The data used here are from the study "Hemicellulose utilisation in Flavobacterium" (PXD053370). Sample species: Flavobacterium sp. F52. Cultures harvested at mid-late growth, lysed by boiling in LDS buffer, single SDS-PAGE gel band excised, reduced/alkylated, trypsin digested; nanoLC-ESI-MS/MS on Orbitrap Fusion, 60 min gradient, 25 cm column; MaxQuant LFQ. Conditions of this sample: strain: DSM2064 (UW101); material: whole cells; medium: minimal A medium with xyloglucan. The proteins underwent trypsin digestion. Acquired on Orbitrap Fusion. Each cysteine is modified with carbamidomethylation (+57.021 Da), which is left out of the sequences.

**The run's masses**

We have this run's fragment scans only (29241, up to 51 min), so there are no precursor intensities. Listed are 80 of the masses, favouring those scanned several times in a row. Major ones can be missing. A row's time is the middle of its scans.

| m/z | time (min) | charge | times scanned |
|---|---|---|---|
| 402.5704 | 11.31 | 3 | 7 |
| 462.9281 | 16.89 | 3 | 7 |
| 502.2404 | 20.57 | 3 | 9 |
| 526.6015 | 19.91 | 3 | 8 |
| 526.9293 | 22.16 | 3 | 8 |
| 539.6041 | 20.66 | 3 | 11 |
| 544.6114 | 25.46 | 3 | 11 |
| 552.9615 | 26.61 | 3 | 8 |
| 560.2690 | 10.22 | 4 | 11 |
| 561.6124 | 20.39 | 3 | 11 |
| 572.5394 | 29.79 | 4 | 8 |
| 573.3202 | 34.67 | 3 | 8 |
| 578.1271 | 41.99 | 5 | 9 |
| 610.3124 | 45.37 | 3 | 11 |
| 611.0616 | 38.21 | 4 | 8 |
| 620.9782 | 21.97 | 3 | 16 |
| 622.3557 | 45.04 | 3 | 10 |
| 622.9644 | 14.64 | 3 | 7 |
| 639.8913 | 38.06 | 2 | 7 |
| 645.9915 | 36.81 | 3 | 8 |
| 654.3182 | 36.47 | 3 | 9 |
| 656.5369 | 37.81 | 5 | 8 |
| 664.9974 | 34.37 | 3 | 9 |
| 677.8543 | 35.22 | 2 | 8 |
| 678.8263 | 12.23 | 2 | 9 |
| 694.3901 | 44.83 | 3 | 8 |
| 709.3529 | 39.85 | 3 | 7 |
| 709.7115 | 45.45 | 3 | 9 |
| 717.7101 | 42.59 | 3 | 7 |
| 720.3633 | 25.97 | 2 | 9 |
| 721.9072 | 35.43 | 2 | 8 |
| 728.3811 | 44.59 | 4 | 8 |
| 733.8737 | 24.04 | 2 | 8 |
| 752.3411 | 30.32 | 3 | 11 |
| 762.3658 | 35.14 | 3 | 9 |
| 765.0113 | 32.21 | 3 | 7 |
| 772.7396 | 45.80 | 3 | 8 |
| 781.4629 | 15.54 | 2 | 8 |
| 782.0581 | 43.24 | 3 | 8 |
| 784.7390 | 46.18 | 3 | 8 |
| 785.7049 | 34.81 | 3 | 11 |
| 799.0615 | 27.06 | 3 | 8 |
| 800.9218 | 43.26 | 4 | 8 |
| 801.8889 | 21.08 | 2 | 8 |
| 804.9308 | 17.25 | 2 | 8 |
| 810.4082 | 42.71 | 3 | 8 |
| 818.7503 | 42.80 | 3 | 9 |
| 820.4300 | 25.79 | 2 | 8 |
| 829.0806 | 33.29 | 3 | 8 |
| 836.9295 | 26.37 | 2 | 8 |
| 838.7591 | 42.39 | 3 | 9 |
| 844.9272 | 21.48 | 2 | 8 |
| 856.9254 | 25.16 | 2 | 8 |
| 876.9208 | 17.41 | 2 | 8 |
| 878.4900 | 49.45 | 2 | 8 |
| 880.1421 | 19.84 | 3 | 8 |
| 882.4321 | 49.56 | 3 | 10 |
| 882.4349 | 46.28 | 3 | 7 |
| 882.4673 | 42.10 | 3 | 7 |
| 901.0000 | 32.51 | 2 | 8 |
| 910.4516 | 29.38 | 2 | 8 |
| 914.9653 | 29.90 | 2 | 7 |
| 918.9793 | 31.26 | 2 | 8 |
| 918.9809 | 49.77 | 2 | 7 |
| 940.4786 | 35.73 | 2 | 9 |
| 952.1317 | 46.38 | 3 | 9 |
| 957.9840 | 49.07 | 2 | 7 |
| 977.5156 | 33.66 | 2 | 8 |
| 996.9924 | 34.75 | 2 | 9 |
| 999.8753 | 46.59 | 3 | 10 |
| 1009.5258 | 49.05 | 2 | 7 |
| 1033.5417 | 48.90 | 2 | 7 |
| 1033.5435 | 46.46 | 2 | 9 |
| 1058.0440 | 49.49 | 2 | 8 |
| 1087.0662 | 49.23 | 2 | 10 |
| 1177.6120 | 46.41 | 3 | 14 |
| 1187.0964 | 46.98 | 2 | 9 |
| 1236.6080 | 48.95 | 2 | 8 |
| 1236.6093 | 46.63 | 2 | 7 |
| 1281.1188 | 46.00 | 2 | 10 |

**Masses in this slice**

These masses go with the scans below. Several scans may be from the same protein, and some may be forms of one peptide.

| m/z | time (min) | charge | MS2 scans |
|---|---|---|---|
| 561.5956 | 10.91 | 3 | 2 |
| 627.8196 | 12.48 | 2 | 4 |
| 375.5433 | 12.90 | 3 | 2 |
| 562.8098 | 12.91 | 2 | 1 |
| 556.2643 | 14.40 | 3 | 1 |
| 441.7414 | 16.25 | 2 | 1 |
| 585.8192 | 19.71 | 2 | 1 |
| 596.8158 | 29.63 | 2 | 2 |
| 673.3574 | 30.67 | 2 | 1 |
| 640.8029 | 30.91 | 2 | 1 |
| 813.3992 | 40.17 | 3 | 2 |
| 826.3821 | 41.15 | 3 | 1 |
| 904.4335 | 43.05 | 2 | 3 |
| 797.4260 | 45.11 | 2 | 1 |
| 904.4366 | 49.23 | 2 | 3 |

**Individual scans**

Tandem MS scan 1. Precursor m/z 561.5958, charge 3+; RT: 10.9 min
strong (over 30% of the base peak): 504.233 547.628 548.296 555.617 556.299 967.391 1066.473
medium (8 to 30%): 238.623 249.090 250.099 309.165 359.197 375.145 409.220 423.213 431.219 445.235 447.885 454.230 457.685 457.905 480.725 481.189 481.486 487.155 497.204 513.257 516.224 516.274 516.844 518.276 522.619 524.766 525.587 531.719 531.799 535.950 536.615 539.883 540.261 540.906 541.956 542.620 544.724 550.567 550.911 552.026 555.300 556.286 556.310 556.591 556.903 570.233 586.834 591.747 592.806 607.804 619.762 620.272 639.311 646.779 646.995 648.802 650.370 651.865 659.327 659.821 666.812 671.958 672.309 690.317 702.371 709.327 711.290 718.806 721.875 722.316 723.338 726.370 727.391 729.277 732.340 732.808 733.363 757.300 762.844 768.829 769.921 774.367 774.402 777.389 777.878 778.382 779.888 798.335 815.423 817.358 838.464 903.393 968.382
Marked peaks: 723.338 (y7) | 967.391 (y9) | 1066.473 (y10) | 709.327 (y13^2) | 504.233 (b4) | 309.165 (b5^2) | 423.213 (b7^2) | 480.725 (b8^2) | 768.829 (b14^2) | 659.327 (y7-CH4SO) | 903.393 (y9-CH4SO) | 540.261 (prec-CH4SO^3)
Peptide call: HQTHIVEDEM(ox)TGAAK
Assignment confidence: high, 99%

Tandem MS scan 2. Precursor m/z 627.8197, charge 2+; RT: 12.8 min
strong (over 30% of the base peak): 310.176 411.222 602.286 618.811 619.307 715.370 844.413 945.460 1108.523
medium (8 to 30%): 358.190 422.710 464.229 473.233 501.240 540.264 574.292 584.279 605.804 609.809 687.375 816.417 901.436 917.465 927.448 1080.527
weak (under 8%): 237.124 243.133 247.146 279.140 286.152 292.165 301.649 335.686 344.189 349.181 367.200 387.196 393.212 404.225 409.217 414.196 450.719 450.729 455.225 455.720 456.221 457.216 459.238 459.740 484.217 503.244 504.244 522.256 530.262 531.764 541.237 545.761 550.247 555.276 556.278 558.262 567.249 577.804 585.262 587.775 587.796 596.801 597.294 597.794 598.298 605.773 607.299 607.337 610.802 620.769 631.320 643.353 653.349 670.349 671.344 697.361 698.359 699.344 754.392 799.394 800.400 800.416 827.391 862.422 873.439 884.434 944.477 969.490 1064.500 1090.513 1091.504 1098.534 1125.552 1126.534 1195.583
Marked peaks: 310.176 (y2) | 411.222 (y3) | 540.264 (y4) | 653.349 (y5) | 754.392 (y6) | 969.490 (y8) | 1098.534 (y9) | 286.152 (b2) | 387.196 (b3) | 501.240 (b4) | 602.286 (b5) | 301.649 (b5^2) | 715.370 (b6) | 358.190 (b6^2) | 844.413 (b7) | 422.710 (b7^2) | 945.460 (b8) | 473.233 (b8^2) | 1108.523 (b9) | 292.165 (y2-H2O) | 393.212 (y3-H2O) | 522.256 (y4-H2O) | 484.217 (b4-NH3) | 584.279 (b5-H2O) | 585.262 (b5-NH3) | 697.361 (b6-H2O) | 349.181 (b6-H2O^2) | 827.391 (b7-NH3) | 414.196 (b7-NH3^2) | 927.448 (b8-H2O) | 464.229 (b8-H2O^2) | 1090.513 (b9-H2O) | 1091.504 (b9-NH3) | 545.761 (b9-H2O^2) | 574.292 (a5) | 687.375 (a6) | 816.417 (a7) | 917.465 (a8) | 1080.527 (a9) | 618.811 (prec-H2O^2) | 619.307 (prec-NH3^2) | 243.133 (int. IE)
Peptide call: RETNTIETYK
Assignment confidence: medium, 70%
Not ruled out: RETNTLETYK [very low, 25%]
The sequence fits with Ile and with Leu.

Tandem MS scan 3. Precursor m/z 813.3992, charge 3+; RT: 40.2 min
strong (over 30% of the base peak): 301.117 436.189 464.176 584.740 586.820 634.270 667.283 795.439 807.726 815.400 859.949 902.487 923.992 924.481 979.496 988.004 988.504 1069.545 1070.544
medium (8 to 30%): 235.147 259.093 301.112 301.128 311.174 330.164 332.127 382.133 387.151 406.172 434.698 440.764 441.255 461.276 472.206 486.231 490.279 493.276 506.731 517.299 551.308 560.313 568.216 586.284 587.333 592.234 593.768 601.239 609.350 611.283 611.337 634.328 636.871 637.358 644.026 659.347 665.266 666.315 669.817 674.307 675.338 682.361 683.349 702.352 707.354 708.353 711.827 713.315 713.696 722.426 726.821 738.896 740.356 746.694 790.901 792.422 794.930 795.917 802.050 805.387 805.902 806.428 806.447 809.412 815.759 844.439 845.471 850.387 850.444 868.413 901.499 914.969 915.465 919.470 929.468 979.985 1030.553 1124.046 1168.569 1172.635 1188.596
Marked peaks: 722.426 (y6) | 490.279 (y9^2) | 794.930 (y15^2) | 923.992 (y17^2) | 988.004 (y18^2) | 1069.545 (y19^2) | 301.112 (b3) | 464.176 (b4) | 592.234 (b5) | 850.444 (y16-H2O^2) | 914.969 (y17-H2O^2) | 915.465 (y17-NH3^2) | 979.496 (y18-NH3^2) | 807.726 (prec-NH3^3) | 988.504 (y18^2 iso1)
Peptide call: DANYQEEINDGPLASVLYGNKK
Assignment confidence: fairly high, 90%
Probable second peptide in the scan: DHEWVSIEGDVATVGITHFAQK [z=3] - 382.133 (b3) | 493.276 (y4) | 568.216 (b4) | 667.283 (b5) | 1172.635 (y11)

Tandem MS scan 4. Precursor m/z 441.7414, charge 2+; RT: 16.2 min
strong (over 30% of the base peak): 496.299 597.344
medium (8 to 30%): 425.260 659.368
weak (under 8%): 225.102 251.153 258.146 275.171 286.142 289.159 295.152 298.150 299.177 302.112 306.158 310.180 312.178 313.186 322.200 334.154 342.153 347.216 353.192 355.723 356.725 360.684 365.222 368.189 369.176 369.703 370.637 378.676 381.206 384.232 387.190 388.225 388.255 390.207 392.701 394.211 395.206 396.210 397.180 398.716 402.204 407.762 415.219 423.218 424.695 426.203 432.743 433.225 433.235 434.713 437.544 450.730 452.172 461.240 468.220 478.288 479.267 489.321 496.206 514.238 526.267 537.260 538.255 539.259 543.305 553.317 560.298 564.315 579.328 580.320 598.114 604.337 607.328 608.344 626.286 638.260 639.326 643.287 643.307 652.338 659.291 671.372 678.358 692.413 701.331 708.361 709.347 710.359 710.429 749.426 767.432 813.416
Marked peaks: 312.178 (y2) | 425.260 (y3) | 496.299 (y4) | 597.344 (y5) | 299.177 (y5^2) | 710.429 (y6) | 355.723 (y6^2) | 384.232 (y7^2) | 286.142 (b3) | 387.190 (b4) | 708.361 (b7) | 295.152 (y2-NH3) | 478.288 (y4-H2O) | 479.267 (y4-NH3) | 579.328 (y5-H2O) | 580.320 (y5-NH3) | 692.413 (y6-H2O) | 369.176 (b4-H2O) | 258.146 (a3) | 432.743 (prec-H2O^2) | 433.235 (prec-NH3^2)
Peptide call: DGLTALHR
Assignment confidence: high, 99%

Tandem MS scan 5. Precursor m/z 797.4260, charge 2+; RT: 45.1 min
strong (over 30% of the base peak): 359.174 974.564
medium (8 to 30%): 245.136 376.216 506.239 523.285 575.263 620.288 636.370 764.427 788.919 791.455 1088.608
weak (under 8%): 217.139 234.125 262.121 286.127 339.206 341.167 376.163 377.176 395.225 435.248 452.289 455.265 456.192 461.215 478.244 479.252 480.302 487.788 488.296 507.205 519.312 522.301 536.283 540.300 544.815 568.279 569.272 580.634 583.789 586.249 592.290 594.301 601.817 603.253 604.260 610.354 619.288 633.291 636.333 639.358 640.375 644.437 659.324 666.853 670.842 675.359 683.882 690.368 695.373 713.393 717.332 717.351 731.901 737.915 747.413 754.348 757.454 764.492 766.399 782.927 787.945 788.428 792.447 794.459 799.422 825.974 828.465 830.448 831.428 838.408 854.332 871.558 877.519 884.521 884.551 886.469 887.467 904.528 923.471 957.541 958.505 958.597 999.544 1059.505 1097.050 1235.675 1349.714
Marked peaks: 376.216 (y3) | 523.285 (y4) | 636.370 (y5) | 764.427 (y6) | 877.519 (y7) | 974.564 (y8) | 487.788 (y8^2) | 1088.608 (y9) | 544.815 (y9^2) | 1235.675 (y10) | 1349.714 (y11) | 675.359 (y11^2) | 731.901 (y12^2) | 245.136 (b2) | 359.174 (b3) | 506.239 (b4) | 620.288 (b5) | 717.332 (b6) | 747.413 (y6-NH3) | 957.541 (y8-NH3) | 666.853 (y11-NH3^2) | 341.167 (b3-H2O) | 603.253 (b5-NH3) | 217.139 (a2) | 478.244 (a4) | 592.290 (a5) | 788.428 (prec-H2O^2) | 788.919 (prec-NH3^2) | 376.163 (int. NFN) | 452.289 (int. PLQL)
Peptide call: MINFNPLQLFQTK
Assignment confidence: high, 99%

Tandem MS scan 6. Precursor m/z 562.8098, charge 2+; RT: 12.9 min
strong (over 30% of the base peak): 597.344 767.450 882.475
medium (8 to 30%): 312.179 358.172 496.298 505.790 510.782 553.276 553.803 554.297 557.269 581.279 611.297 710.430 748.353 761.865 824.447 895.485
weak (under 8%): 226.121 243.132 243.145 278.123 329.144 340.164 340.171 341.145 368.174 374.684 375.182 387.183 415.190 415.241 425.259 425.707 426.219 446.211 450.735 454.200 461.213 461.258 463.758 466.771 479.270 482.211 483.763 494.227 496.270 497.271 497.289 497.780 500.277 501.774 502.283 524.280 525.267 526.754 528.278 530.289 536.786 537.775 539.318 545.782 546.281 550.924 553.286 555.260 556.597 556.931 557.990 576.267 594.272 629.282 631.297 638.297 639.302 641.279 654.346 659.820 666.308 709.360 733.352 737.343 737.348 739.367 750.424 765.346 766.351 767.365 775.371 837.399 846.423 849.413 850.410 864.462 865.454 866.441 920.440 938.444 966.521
Against scan 4, this peptide measures about 242.14 Da heavier. Shared peaks include that scan's y2, y3, y4, y5 and y6. Shifted by that mass: that scan's b3 to 528.278 (b5 here).
Marked peaks: 312.179 (y2) | 425.259 (y3) | 496.298 (y4) | 597.344 (y5) | 710.430 (y6) | 767.450 (y7) | 882.475 (y8) | 505.790 (y9^2) | 243.145 (b2) | 358.172 (b3) | 415.190 (b4) | 528.278 (b5) | 479.270 (y4-NH3) | 750.424 (y7-NH3) | 864.462 (y8-H2O) | 865.454 (y8-NH3) | 497.271 (y9-NH3^2) | 226.121 (b2-NH3) | 340.164 (b3-H2O) | 341.145 (b3-NH3) | 553.803 (prec-H2O^2) | 554.297 (prec-NH3^2)
Peptide call: NKDGLTALHR
Assignment confidence: high, 99%
Probable second peptide in the scan: GTAAGLDTYKK [z=2] - 539.318 (y4) | 654.346 (y5) | 824.447 (y7) | 895.485 (y8) | 966.521 (y9)

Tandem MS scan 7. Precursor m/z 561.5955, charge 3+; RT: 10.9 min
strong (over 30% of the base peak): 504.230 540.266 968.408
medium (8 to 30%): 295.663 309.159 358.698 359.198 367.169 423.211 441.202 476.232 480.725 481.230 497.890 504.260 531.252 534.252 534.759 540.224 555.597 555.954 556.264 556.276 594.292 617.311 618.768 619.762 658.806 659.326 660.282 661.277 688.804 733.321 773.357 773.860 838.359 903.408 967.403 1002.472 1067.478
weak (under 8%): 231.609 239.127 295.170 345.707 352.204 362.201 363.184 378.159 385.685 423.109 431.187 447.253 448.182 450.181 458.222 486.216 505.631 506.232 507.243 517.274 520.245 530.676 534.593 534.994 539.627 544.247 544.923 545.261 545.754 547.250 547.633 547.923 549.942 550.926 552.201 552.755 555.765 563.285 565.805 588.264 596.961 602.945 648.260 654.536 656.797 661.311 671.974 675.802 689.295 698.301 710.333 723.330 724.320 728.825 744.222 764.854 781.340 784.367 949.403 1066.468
The same precursor as scan 1 and at about the same time. Recurring here: scan 1's b4, b5^2, b7^2, b8^2, y7, y9 and y10.
Marked peaks: 447.253 (y5) | 594.292 (y6) | 723.330 (y7) | 838.359 (y8) | 967.403 (y9) | 1066.468 (y10) | 658.806 (y12^2) | 773.357 (y14^2) | 367.169 (b3) | 504.230 (b4) | 617.311 (b5) | 309.159 (b5^2) | 358.698 (b6^2) | 423.211 (b7^2) | 480.725 (b8^2) | 618.768 (b10^2) | 733.321 (b13^2) | 949.403 (y9-H2O) | 1002.472 (y10-CH4SO) | 764.854 (y14-NH3^2) | 486.216 (b4-H2O) | 660.282 (b11-H2O^2) | 688.804 (b12-H2O^2) | 689.295 (b12-NH3^2) | 724.320 (b13-H2O^2) | 476.232 (a4) | 540.266 (prec-CH4SO^3) | 555.597 (prec-H2O^3) | 773.860 (y14^2 iso1) | 968.408 (y9 iso1)
Peptide call: HQTHIVEDEM(ox)TGAAK
Assignment confidence: high, 99%

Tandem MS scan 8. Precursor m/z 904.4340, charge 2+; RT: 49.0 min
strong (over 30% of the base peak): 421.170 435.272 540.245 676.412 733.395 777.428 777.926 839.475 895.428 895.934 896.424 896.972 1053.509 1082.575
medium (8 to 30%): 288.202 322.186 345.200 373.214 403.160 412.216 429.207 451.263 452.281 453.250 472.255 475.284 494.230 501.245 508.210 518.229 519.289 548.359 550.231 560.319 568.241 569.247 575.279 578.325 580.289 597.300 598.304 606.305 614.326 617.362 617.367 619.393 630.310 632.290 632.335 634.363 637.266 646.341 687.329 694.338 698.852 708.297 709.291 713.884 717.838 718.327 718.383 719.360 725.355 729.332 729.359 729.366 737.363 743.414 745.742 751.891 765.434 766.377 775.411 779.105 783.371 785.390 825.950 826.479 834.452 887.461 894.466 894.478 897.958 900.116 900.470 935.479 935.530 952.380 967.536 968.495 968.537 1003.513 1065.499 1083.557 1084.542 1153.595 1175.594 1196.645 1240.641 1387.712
Marked peaks: 322.186 (y2) | 435.272 (y3) | 548.359 (y4) | 619.393 (y5) | 676.412 (y6) | 839.475 (y7) | 967.536 (y8) | 1082.575 (y9) | 1153.595 (y10) | 1240.641 (y11) | 1387.712 (y12) | 421.170 (b4) | 568.241 (b5) | 403.160 (b4-H2O) | 550.231 (b5-H2O) | 637.266 (b6-H2O) | 708.297 (b7-H2O) | 952.380 (b9-NH3) | 540.245 (a5) | 895.428 (prec-H2O^2) | 895.934 (prec-NH3^2)
Peptide call: FGTDFSADQYGAIIFR
Assignment confidence: high, 99%

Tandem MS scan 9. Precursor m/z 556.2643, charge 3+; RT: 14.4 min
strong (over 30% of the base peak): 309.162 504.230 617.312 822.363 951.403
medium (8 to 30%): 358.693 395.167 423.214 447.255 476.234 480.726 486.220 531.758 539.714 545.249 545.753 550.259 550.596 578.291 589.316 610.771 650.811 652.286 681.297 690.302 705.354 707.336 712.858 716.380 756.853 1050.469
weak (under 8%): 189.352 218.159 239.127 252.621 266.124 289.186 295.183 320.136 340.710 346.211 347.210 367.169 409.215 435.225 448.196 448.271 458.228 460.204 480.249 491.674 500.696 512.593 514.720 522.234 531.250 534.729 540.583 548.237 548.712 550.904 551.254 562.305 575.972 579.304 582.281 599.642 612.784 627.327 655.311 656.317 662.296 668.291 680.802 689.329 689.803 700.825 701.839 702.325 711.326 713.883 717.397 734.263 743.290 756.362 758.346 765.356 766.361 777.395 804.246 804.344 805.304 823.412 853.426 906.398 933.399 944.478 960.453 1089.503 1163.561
Compared with scan 7, the neutral mass is about 15.99 Da lighter. The peaks in common include that scan's b3, b4, b5, b5^2, b6^2, b7^2, b8^2 and y5. Moved by the same mass, divided by the ion's charge: that scan's b10^2 to 610.771, y6 to 578.291, y7 to 707.336, y8 to 822.363, y9 to 951.403.
Marked peaks: 289.186 (y3) | 346.211 (y4) | 447.255 (y5) | 578.291 (y6) | 707.336 (y7) | 822.363 (y8) | 951.403 (y9) | 1050.469 (y10) | 1163.561 (y11) | 582.281 (y11^2) | 650.811 (y12^2) | 765.356 (y14^2) | 266.124 (b2) | 367.169 (b3) | 504.230 (b4) | 252.621 (b4^2) | 617.312 (b5) | 309.162 (b5^2) | 716.380 (b6) | 358.693 (b6^2) | 423.214 (b7^2) | 960.453 (b8) | 480.726 (b8^2) | 1089.503 (b9) | 545.249 (b9^2) | 610.771 (b10^2) | 689.803 (b12^2) | 689.329 (y7-H2O) | 690.302 (y7-NH3) | 804.344 (y8-H2O) | 933.399 (y9-H2O) | 756.362 (y14-H2O^2) | 756.853 (y14-NH3^2) | 486.220 (b4-H2O) | 652.286 (b11-H2O^2) | 680.802 (b12-H2O^2) | 681.297 (b12-NH3^2) | 476.234 (a4) | 589.316 (a5) | 550.259 (prec-H2O^3) | 550.596 (prec-NH3^3) | 545.753 (b9^2 iso1)
Peptide call: HQTHIVEDEMTGAAK
Assignment confidence: high, 99%

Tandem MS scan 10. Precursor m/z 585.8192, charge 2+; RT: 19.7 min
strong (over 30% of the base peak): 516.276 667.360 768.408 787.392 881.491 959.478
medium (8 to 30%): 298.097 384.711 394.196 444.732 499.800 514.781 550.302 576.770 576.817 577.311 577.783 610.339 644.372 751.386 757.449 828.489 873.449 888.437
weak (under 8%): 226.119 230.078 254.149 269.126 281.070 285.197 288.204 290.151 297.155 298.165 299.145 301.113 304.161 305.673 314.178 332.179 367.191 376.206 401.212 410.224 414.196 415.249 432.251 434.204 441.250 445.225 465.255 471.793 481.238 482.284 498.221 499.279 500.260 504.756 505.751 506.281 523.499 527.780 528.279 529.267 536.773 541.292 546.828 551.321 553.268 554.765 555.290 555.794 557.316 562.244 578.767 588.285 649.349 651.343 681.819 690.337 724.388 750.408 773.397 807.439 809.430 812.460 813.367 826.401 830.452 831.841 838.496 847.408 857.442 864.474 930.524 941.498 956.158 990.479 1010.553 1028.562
Marked peaks: 288.204 (y2) | 482.284 (y4) | 610.339 (y5) | 305.673 (y5^2) | 667.360 (y6) | 768.408 (y7) | 384.711 (y7^2) | 881.491 (y8) | 441.250 (y8^2) | 1028.562 (y9) | 514.781 (y9^2) | 550.302 (y10^2) | 290.151 (b3) | 465.255 (y4-NH3) | 750.408 (y7-H2O) | 751.386 (y7-NH3) | 864.474 (y8-NH3) | 432.251 (y8-H2O^2) | 1010.553 (y9-H2O) | 541.292 (y10-H2O^2) | 576.817 (prec-H2O^2) | 577.311 (prec-NH3^2)
Peptide call: AAFLTGQHGLR
Assignment confidence: high, 99%

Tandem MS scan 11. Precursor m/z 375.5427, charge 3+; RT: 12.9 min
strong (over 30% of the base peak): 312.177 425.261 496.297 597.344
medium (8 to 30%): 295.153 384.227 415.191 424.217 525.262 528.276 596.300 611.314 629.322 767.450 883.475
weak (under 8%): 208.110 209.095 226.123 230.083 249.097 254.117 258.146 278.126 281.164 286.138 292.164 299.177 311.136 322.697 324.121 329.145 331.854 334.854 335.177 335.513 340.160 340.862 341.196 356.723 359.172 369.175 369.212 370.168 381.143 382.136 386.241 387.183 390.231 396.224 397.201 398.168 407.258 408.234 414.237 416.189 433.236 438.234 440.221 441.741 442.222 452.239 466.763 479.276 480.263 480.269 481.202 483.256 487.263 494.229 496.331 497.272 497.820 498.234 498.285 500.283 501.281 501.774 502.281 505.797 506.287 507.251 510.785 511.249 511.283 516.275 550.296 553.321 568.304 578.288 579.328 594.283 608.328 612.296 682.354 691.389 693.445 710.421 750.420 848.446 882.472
Same neutral mass as scan 6, at another charge and at about the same time. Shared peaks include that scan's y2, y3, y4, y5, y6, y7, y8 and y9^2.
Marked peaks: 312.177 (y2) | 425.261 (y3) | 496.297 (y4) | 597.344 (y5) | 299.177 (y5^2) | 710.421 (y6) | 767.450 (y7) | 384.227 (y7^2) | 882.472 (y8) | 441.741 (y8^2) | 505.797 (y9^2) | 415.191 (b4) | 528.276 (b5) | 629.322 (b6) | 295.153 (y2-NH3) | 408.234 (y3-NH3) | 479.276 (y4-NH3) | 579.328 (y5-H2O) | 750.420 (y7-NH3) | 497.272 (y9-NH3^2) | 340.160 (b3-H2O) | 398.168 (b4-NH3) | 511.249 (b5-NH3) | 611.314 (b6-H2O) | 612.296 (b6-NH3) | 682.354 (b7-H2O) | 500.283 (a5) | 286.138 (int. DGL) | 387.183 (int. DGLT)
Peptide call: NKDGLTALHR
Assignment confidence: high, 99%

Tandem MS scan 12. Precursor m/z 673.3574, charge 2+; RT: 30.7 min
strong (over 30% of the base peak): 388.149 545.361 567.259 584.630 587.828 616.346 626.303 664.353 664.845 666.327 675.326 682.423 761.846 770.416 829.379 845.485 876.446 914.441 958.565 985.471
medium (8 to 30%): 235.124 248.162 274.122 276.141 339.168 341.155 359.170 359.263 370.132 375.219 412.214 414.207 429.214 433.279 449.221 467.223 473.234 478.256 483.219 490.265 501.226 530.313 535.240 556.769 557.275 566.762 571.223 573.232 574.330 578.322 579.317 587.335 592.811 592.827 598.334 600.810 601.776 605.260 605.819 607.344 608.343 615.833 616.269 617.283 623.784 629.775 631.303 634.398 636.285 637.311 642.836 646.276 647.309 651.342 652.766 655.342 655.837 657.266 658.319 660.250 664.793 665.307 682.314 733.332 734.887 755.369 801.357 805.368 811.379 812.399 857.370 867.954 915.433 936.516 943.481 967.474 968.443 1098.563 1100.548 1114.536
Marked peaks: 248.162 (y2) | 545.361 (y5) | 682.423 (y6) | 845.485 (y7) | 958.565 (y8) | 530.313 (y9^2) | 587.335 (y10^2) | 388.149 (b4) | 501.226 (b5) | 801.357 (b7) | 914.441 (b8) | 985.471 (b9) | 1098.563 (b10) | 578.322 (y10-H2O^2) | 607.344 (y11-NH3^2) | 370.132 (b4-H2O) | 483.219 (b5-H2O) | 646.276 (b6-H2O) | 967.474 (b9-H2O) | 968.443 (b9-NH3) | 473.234 (a5) | 664.353 (prec-H2O^2) | 664.845 (prec-NH3^2)
Peptide call: DGNTLYHLAITK
Assignment confidence: high, 99%

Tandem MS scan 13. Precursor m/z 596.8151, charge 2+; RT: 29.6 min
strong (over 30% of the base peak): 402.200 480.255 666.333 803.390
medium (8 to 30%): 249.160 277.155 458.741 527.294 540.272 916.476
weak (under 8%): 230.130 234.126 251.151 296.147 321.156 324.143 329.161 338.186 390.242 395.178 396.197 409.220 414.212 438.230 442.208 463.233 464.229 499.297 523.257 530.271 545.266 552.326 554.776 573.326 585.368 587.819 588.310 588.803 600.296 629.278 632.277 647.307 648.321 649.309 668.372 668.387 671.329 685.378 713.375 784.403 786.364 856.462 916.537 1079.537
Marked peaks: 338.186 (y2) | 409.220 (y3) | 480.255 (y4) | 666.333 (y5) | 803.390 (y6) | 402.200 (y6^2) | 916.476 (y7) | 458.741 (y7^2) | 1079.537 (y8) | 540.272 (y8^2) | 277.155 (b2) | 390.242 (b3) | 527.294 (b4) | 713.375 (b5) | 784.403 (b6) | 321.156 (y2-NH3) | 463.233 (y4-NH3) | 649.309 (y5-NH3) | 786.364 (y6-NH3) | 249.160 (a2) | 685.378 (a5) | 588.310 (prec-NH3^2) | 251.151 (int. LH) | 296.147 (int. HW-CO) | 324.143 (int. HW) | 329.161 (int. WAA) | 395.178 (int. HWA) | 414.212 (int. YLH)
Peptide call: IYLHWAAYR
Assignment confidence: high, 99%

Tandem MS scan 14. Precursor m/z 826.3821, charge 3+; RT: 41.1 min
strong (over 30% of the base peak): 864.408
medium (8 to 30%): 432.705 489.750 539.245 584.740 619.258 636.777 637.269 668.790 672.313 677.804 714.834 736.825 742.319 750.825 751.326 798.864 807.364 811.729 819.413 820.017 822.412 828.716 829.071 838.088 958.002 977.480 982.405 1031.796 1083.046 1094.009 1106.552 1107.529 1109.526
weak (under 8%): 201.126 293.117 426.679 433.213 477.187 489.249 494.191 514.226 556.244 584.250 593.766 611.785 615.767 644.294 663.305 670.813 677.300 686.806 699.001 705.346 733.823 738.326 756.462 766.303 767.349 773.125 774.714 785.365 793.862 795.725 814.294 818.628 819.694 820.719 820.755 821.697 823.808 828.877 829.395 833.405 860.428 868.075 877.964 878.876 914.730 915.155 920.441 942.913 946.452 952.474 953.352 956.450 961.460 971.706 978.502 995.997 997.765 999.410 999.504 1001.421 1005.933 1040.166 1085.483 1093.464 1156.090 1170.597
Marked peaks: 539.245 (y4) | 767.349 (y6) | 864.408 (y7) | 432.705 (y7^2) | 977.480 (y8) | 489.249 (y8^2) | 1106.552 (y9) | 293.117 (b2) | 426.679 (b7^2) | 999.410 (b8) | 636.777 (b10^2) | 750.825 (b12^2) | 807.364 (b13^2) | 833.405 (y14-NH3^2) | 982.405 (b8-NH3) | 584.250 (b9-H2O^2) | 584.740 (b9-NH3^2) | 677.300 (b11-H2O^2) | 677.804 (b11-NH3^2) | 742.319 (b12-NH3^2) | 798.864 (b13-NH3^2) | 820.719 (prec-NH3^3) | 751.326 (b12^2 iso1)
Peptide call: EYKENMGFWSVELPEVDYNK
Assignment confidence: fairly high, 90%

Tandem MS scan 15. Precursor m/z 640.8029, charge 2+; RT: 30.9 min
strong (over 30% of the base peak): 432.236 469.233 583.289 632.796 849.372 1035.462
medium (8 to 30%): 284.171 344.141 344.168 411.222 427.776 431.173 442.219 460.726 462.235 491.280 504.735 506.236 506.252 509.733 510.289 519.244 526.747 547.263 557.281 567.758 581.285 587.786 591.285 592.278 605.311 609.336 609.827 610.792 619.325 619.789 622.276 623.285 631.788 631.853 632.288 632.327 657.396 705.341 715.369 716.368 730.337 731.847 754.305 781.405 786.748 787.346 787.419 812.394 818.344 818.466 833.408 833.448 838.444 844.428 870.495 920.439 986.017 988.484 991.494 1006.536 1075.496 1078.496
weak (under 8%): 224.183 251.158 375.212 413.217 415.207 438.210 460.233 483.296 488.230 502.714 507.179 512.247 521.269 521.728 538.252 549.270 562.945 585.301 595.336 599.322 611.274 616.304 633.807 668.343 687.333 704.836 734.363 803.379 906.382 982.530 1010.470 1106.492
Marked peaks: 432.236 (y3) | 547.263 (y4) | 469.233 (y7^2) | 526.747 (y8^2) | 583.289 (y9^2) | 344.141 (b3) | 431.173 (b4) | 849.372 (b7) | 1035.462 (b8) | 1106.492 (b9) | 415.207 (y3-NH3) | 833.408 (y6-NH3) | 920.439 (y7-NH3) | 460.233 (y7-H2O^2) | 460.726 (y7-NH3^2) | 1078.496 (a9) | 631.788 (prec-H2O^2) | 632.288 (prec-NH3^2) | 506.236 (int. DSFR)
Peptide call: DIDSFRDWAR
Assignment confidence: high, 99%

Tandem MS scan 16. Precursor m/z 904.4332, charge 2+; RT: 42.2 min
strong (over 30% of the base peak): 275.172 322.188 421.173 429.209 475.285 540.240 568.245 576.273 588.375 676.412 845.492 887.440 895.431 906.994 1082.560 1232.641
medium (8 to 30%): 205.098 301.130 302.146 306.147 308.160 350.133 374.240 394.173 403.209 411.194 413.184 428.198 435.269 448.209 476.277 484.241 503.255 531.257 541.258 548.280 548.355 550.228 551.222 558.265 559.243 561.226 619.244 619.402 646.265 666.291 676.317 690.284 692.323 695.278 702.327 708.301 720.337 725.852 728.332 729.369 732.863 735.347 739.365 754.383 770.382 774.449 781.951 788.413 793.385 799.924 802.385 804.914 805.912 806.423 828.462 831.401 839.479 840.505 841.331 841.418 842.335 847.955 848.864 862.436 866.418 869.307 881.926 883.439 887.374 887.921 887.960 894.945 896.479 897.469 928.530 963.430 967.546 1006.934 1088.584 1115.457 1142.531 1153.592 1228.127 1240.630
Same precursor as scan 8, but 7 min earlier. Shared peaks include scan 8's y4, y5, y6, y7, y8, y9, y10 and y11.
Marked peaks: 322.188 (y2) | 435.269 (y3) | 548.355 (y4) | 619.402 (y5) | 676.412 (y6) | 839.479 (y7) | 967.546 (y8) | 1082.560 (y9) | 1153.592 (y10) | 1240.630 (y11) | 802.385 (y14^2) | 205.098 (b2) | 306.147 (b3) | 421.173 (b4) | 568.245 (b5) | 841.331 (b8) | 793.385 (y14-H2O^2) | 550.228 (b5-H2O) | 708.301 (b7-H2O) | 895.431 (prec-H2O^2) | 350.133 (int. DFS)
Peptide call: FGTDFSADQYGAIIFR
Assignment confidence: high, 99%
Probable second peptide in the scan: AGATQFGSGWAWLTVQK [z=2] - 275.172 (y2) | 374.240 (y3) | 429.209 (b5) | 475.285 (y4) | 576.273 (b6) | 588.375 (y5) | 774.449 (y6) | 845.492 (y7) | 963.430 (b10) | 1088.584 (y9) | 1232.641 (y11)

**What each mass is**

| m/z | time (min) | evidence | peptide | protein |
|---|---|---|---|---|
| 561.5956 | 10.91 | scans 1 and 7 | HQTHIVEDEM(ox)TGAAK | - |
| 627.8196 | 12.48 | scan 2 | RETNTIETYK (I or L uncertain) | Ankyrin repeat (A0ABY0M1K5) |
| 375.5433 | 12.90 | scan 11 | NKDGLTALHR | Ankyrin repeat (A0ABY0M1K5) |
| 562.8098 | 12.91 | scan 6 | NKDGLTALHR | Ankyrin repeat (A0ABY0M1K5) |
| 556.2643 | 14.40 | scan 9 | HQTHIVEDEMTGAAK | - |
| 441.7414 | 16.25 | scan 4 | DGLTALHR | Ankyrin repeat (A0ABY0M1K5) |
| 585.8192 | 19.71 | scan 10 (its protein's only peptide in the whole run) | AAFLTGQHGLR | Sulfatase (A0A444W243) (rests on one peptide) |
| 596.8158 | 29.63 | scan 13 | IYLHWAAYR | Ankyrin repeat (A0ABY0M1K5) |
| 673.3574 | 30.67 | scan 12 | DGNTLYHLAITK | Ankyrin repeat (A0ABY0M1K5) |
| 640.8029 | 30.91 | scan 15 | DIDSFRDWAR | - |
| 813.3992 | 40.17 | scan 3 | DANYQEEINDGPLASVLYGNKK | - |
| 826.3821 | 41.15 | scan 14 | EYKENMGFWSVELPEVDYNK | - |
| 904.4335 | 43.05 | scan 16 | FGTDFSADQYGAIIFR | - |
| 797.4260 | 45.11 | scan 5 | MINFNPLQLFQTK | - |
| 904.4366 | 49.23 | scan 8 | FGTDFSADQYGAIIFR | - |

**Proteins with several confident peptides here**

- Scans 2, 4, 6, 11, 12 and 13: 5 peptides of Ankyrin repeat (SAMN02927916_4008, A0ABY0M1K5, Flavobacterium anhuiense). These scans cover residues 94-102, 234-243, 404-415 and 435-444 of its 496 residues.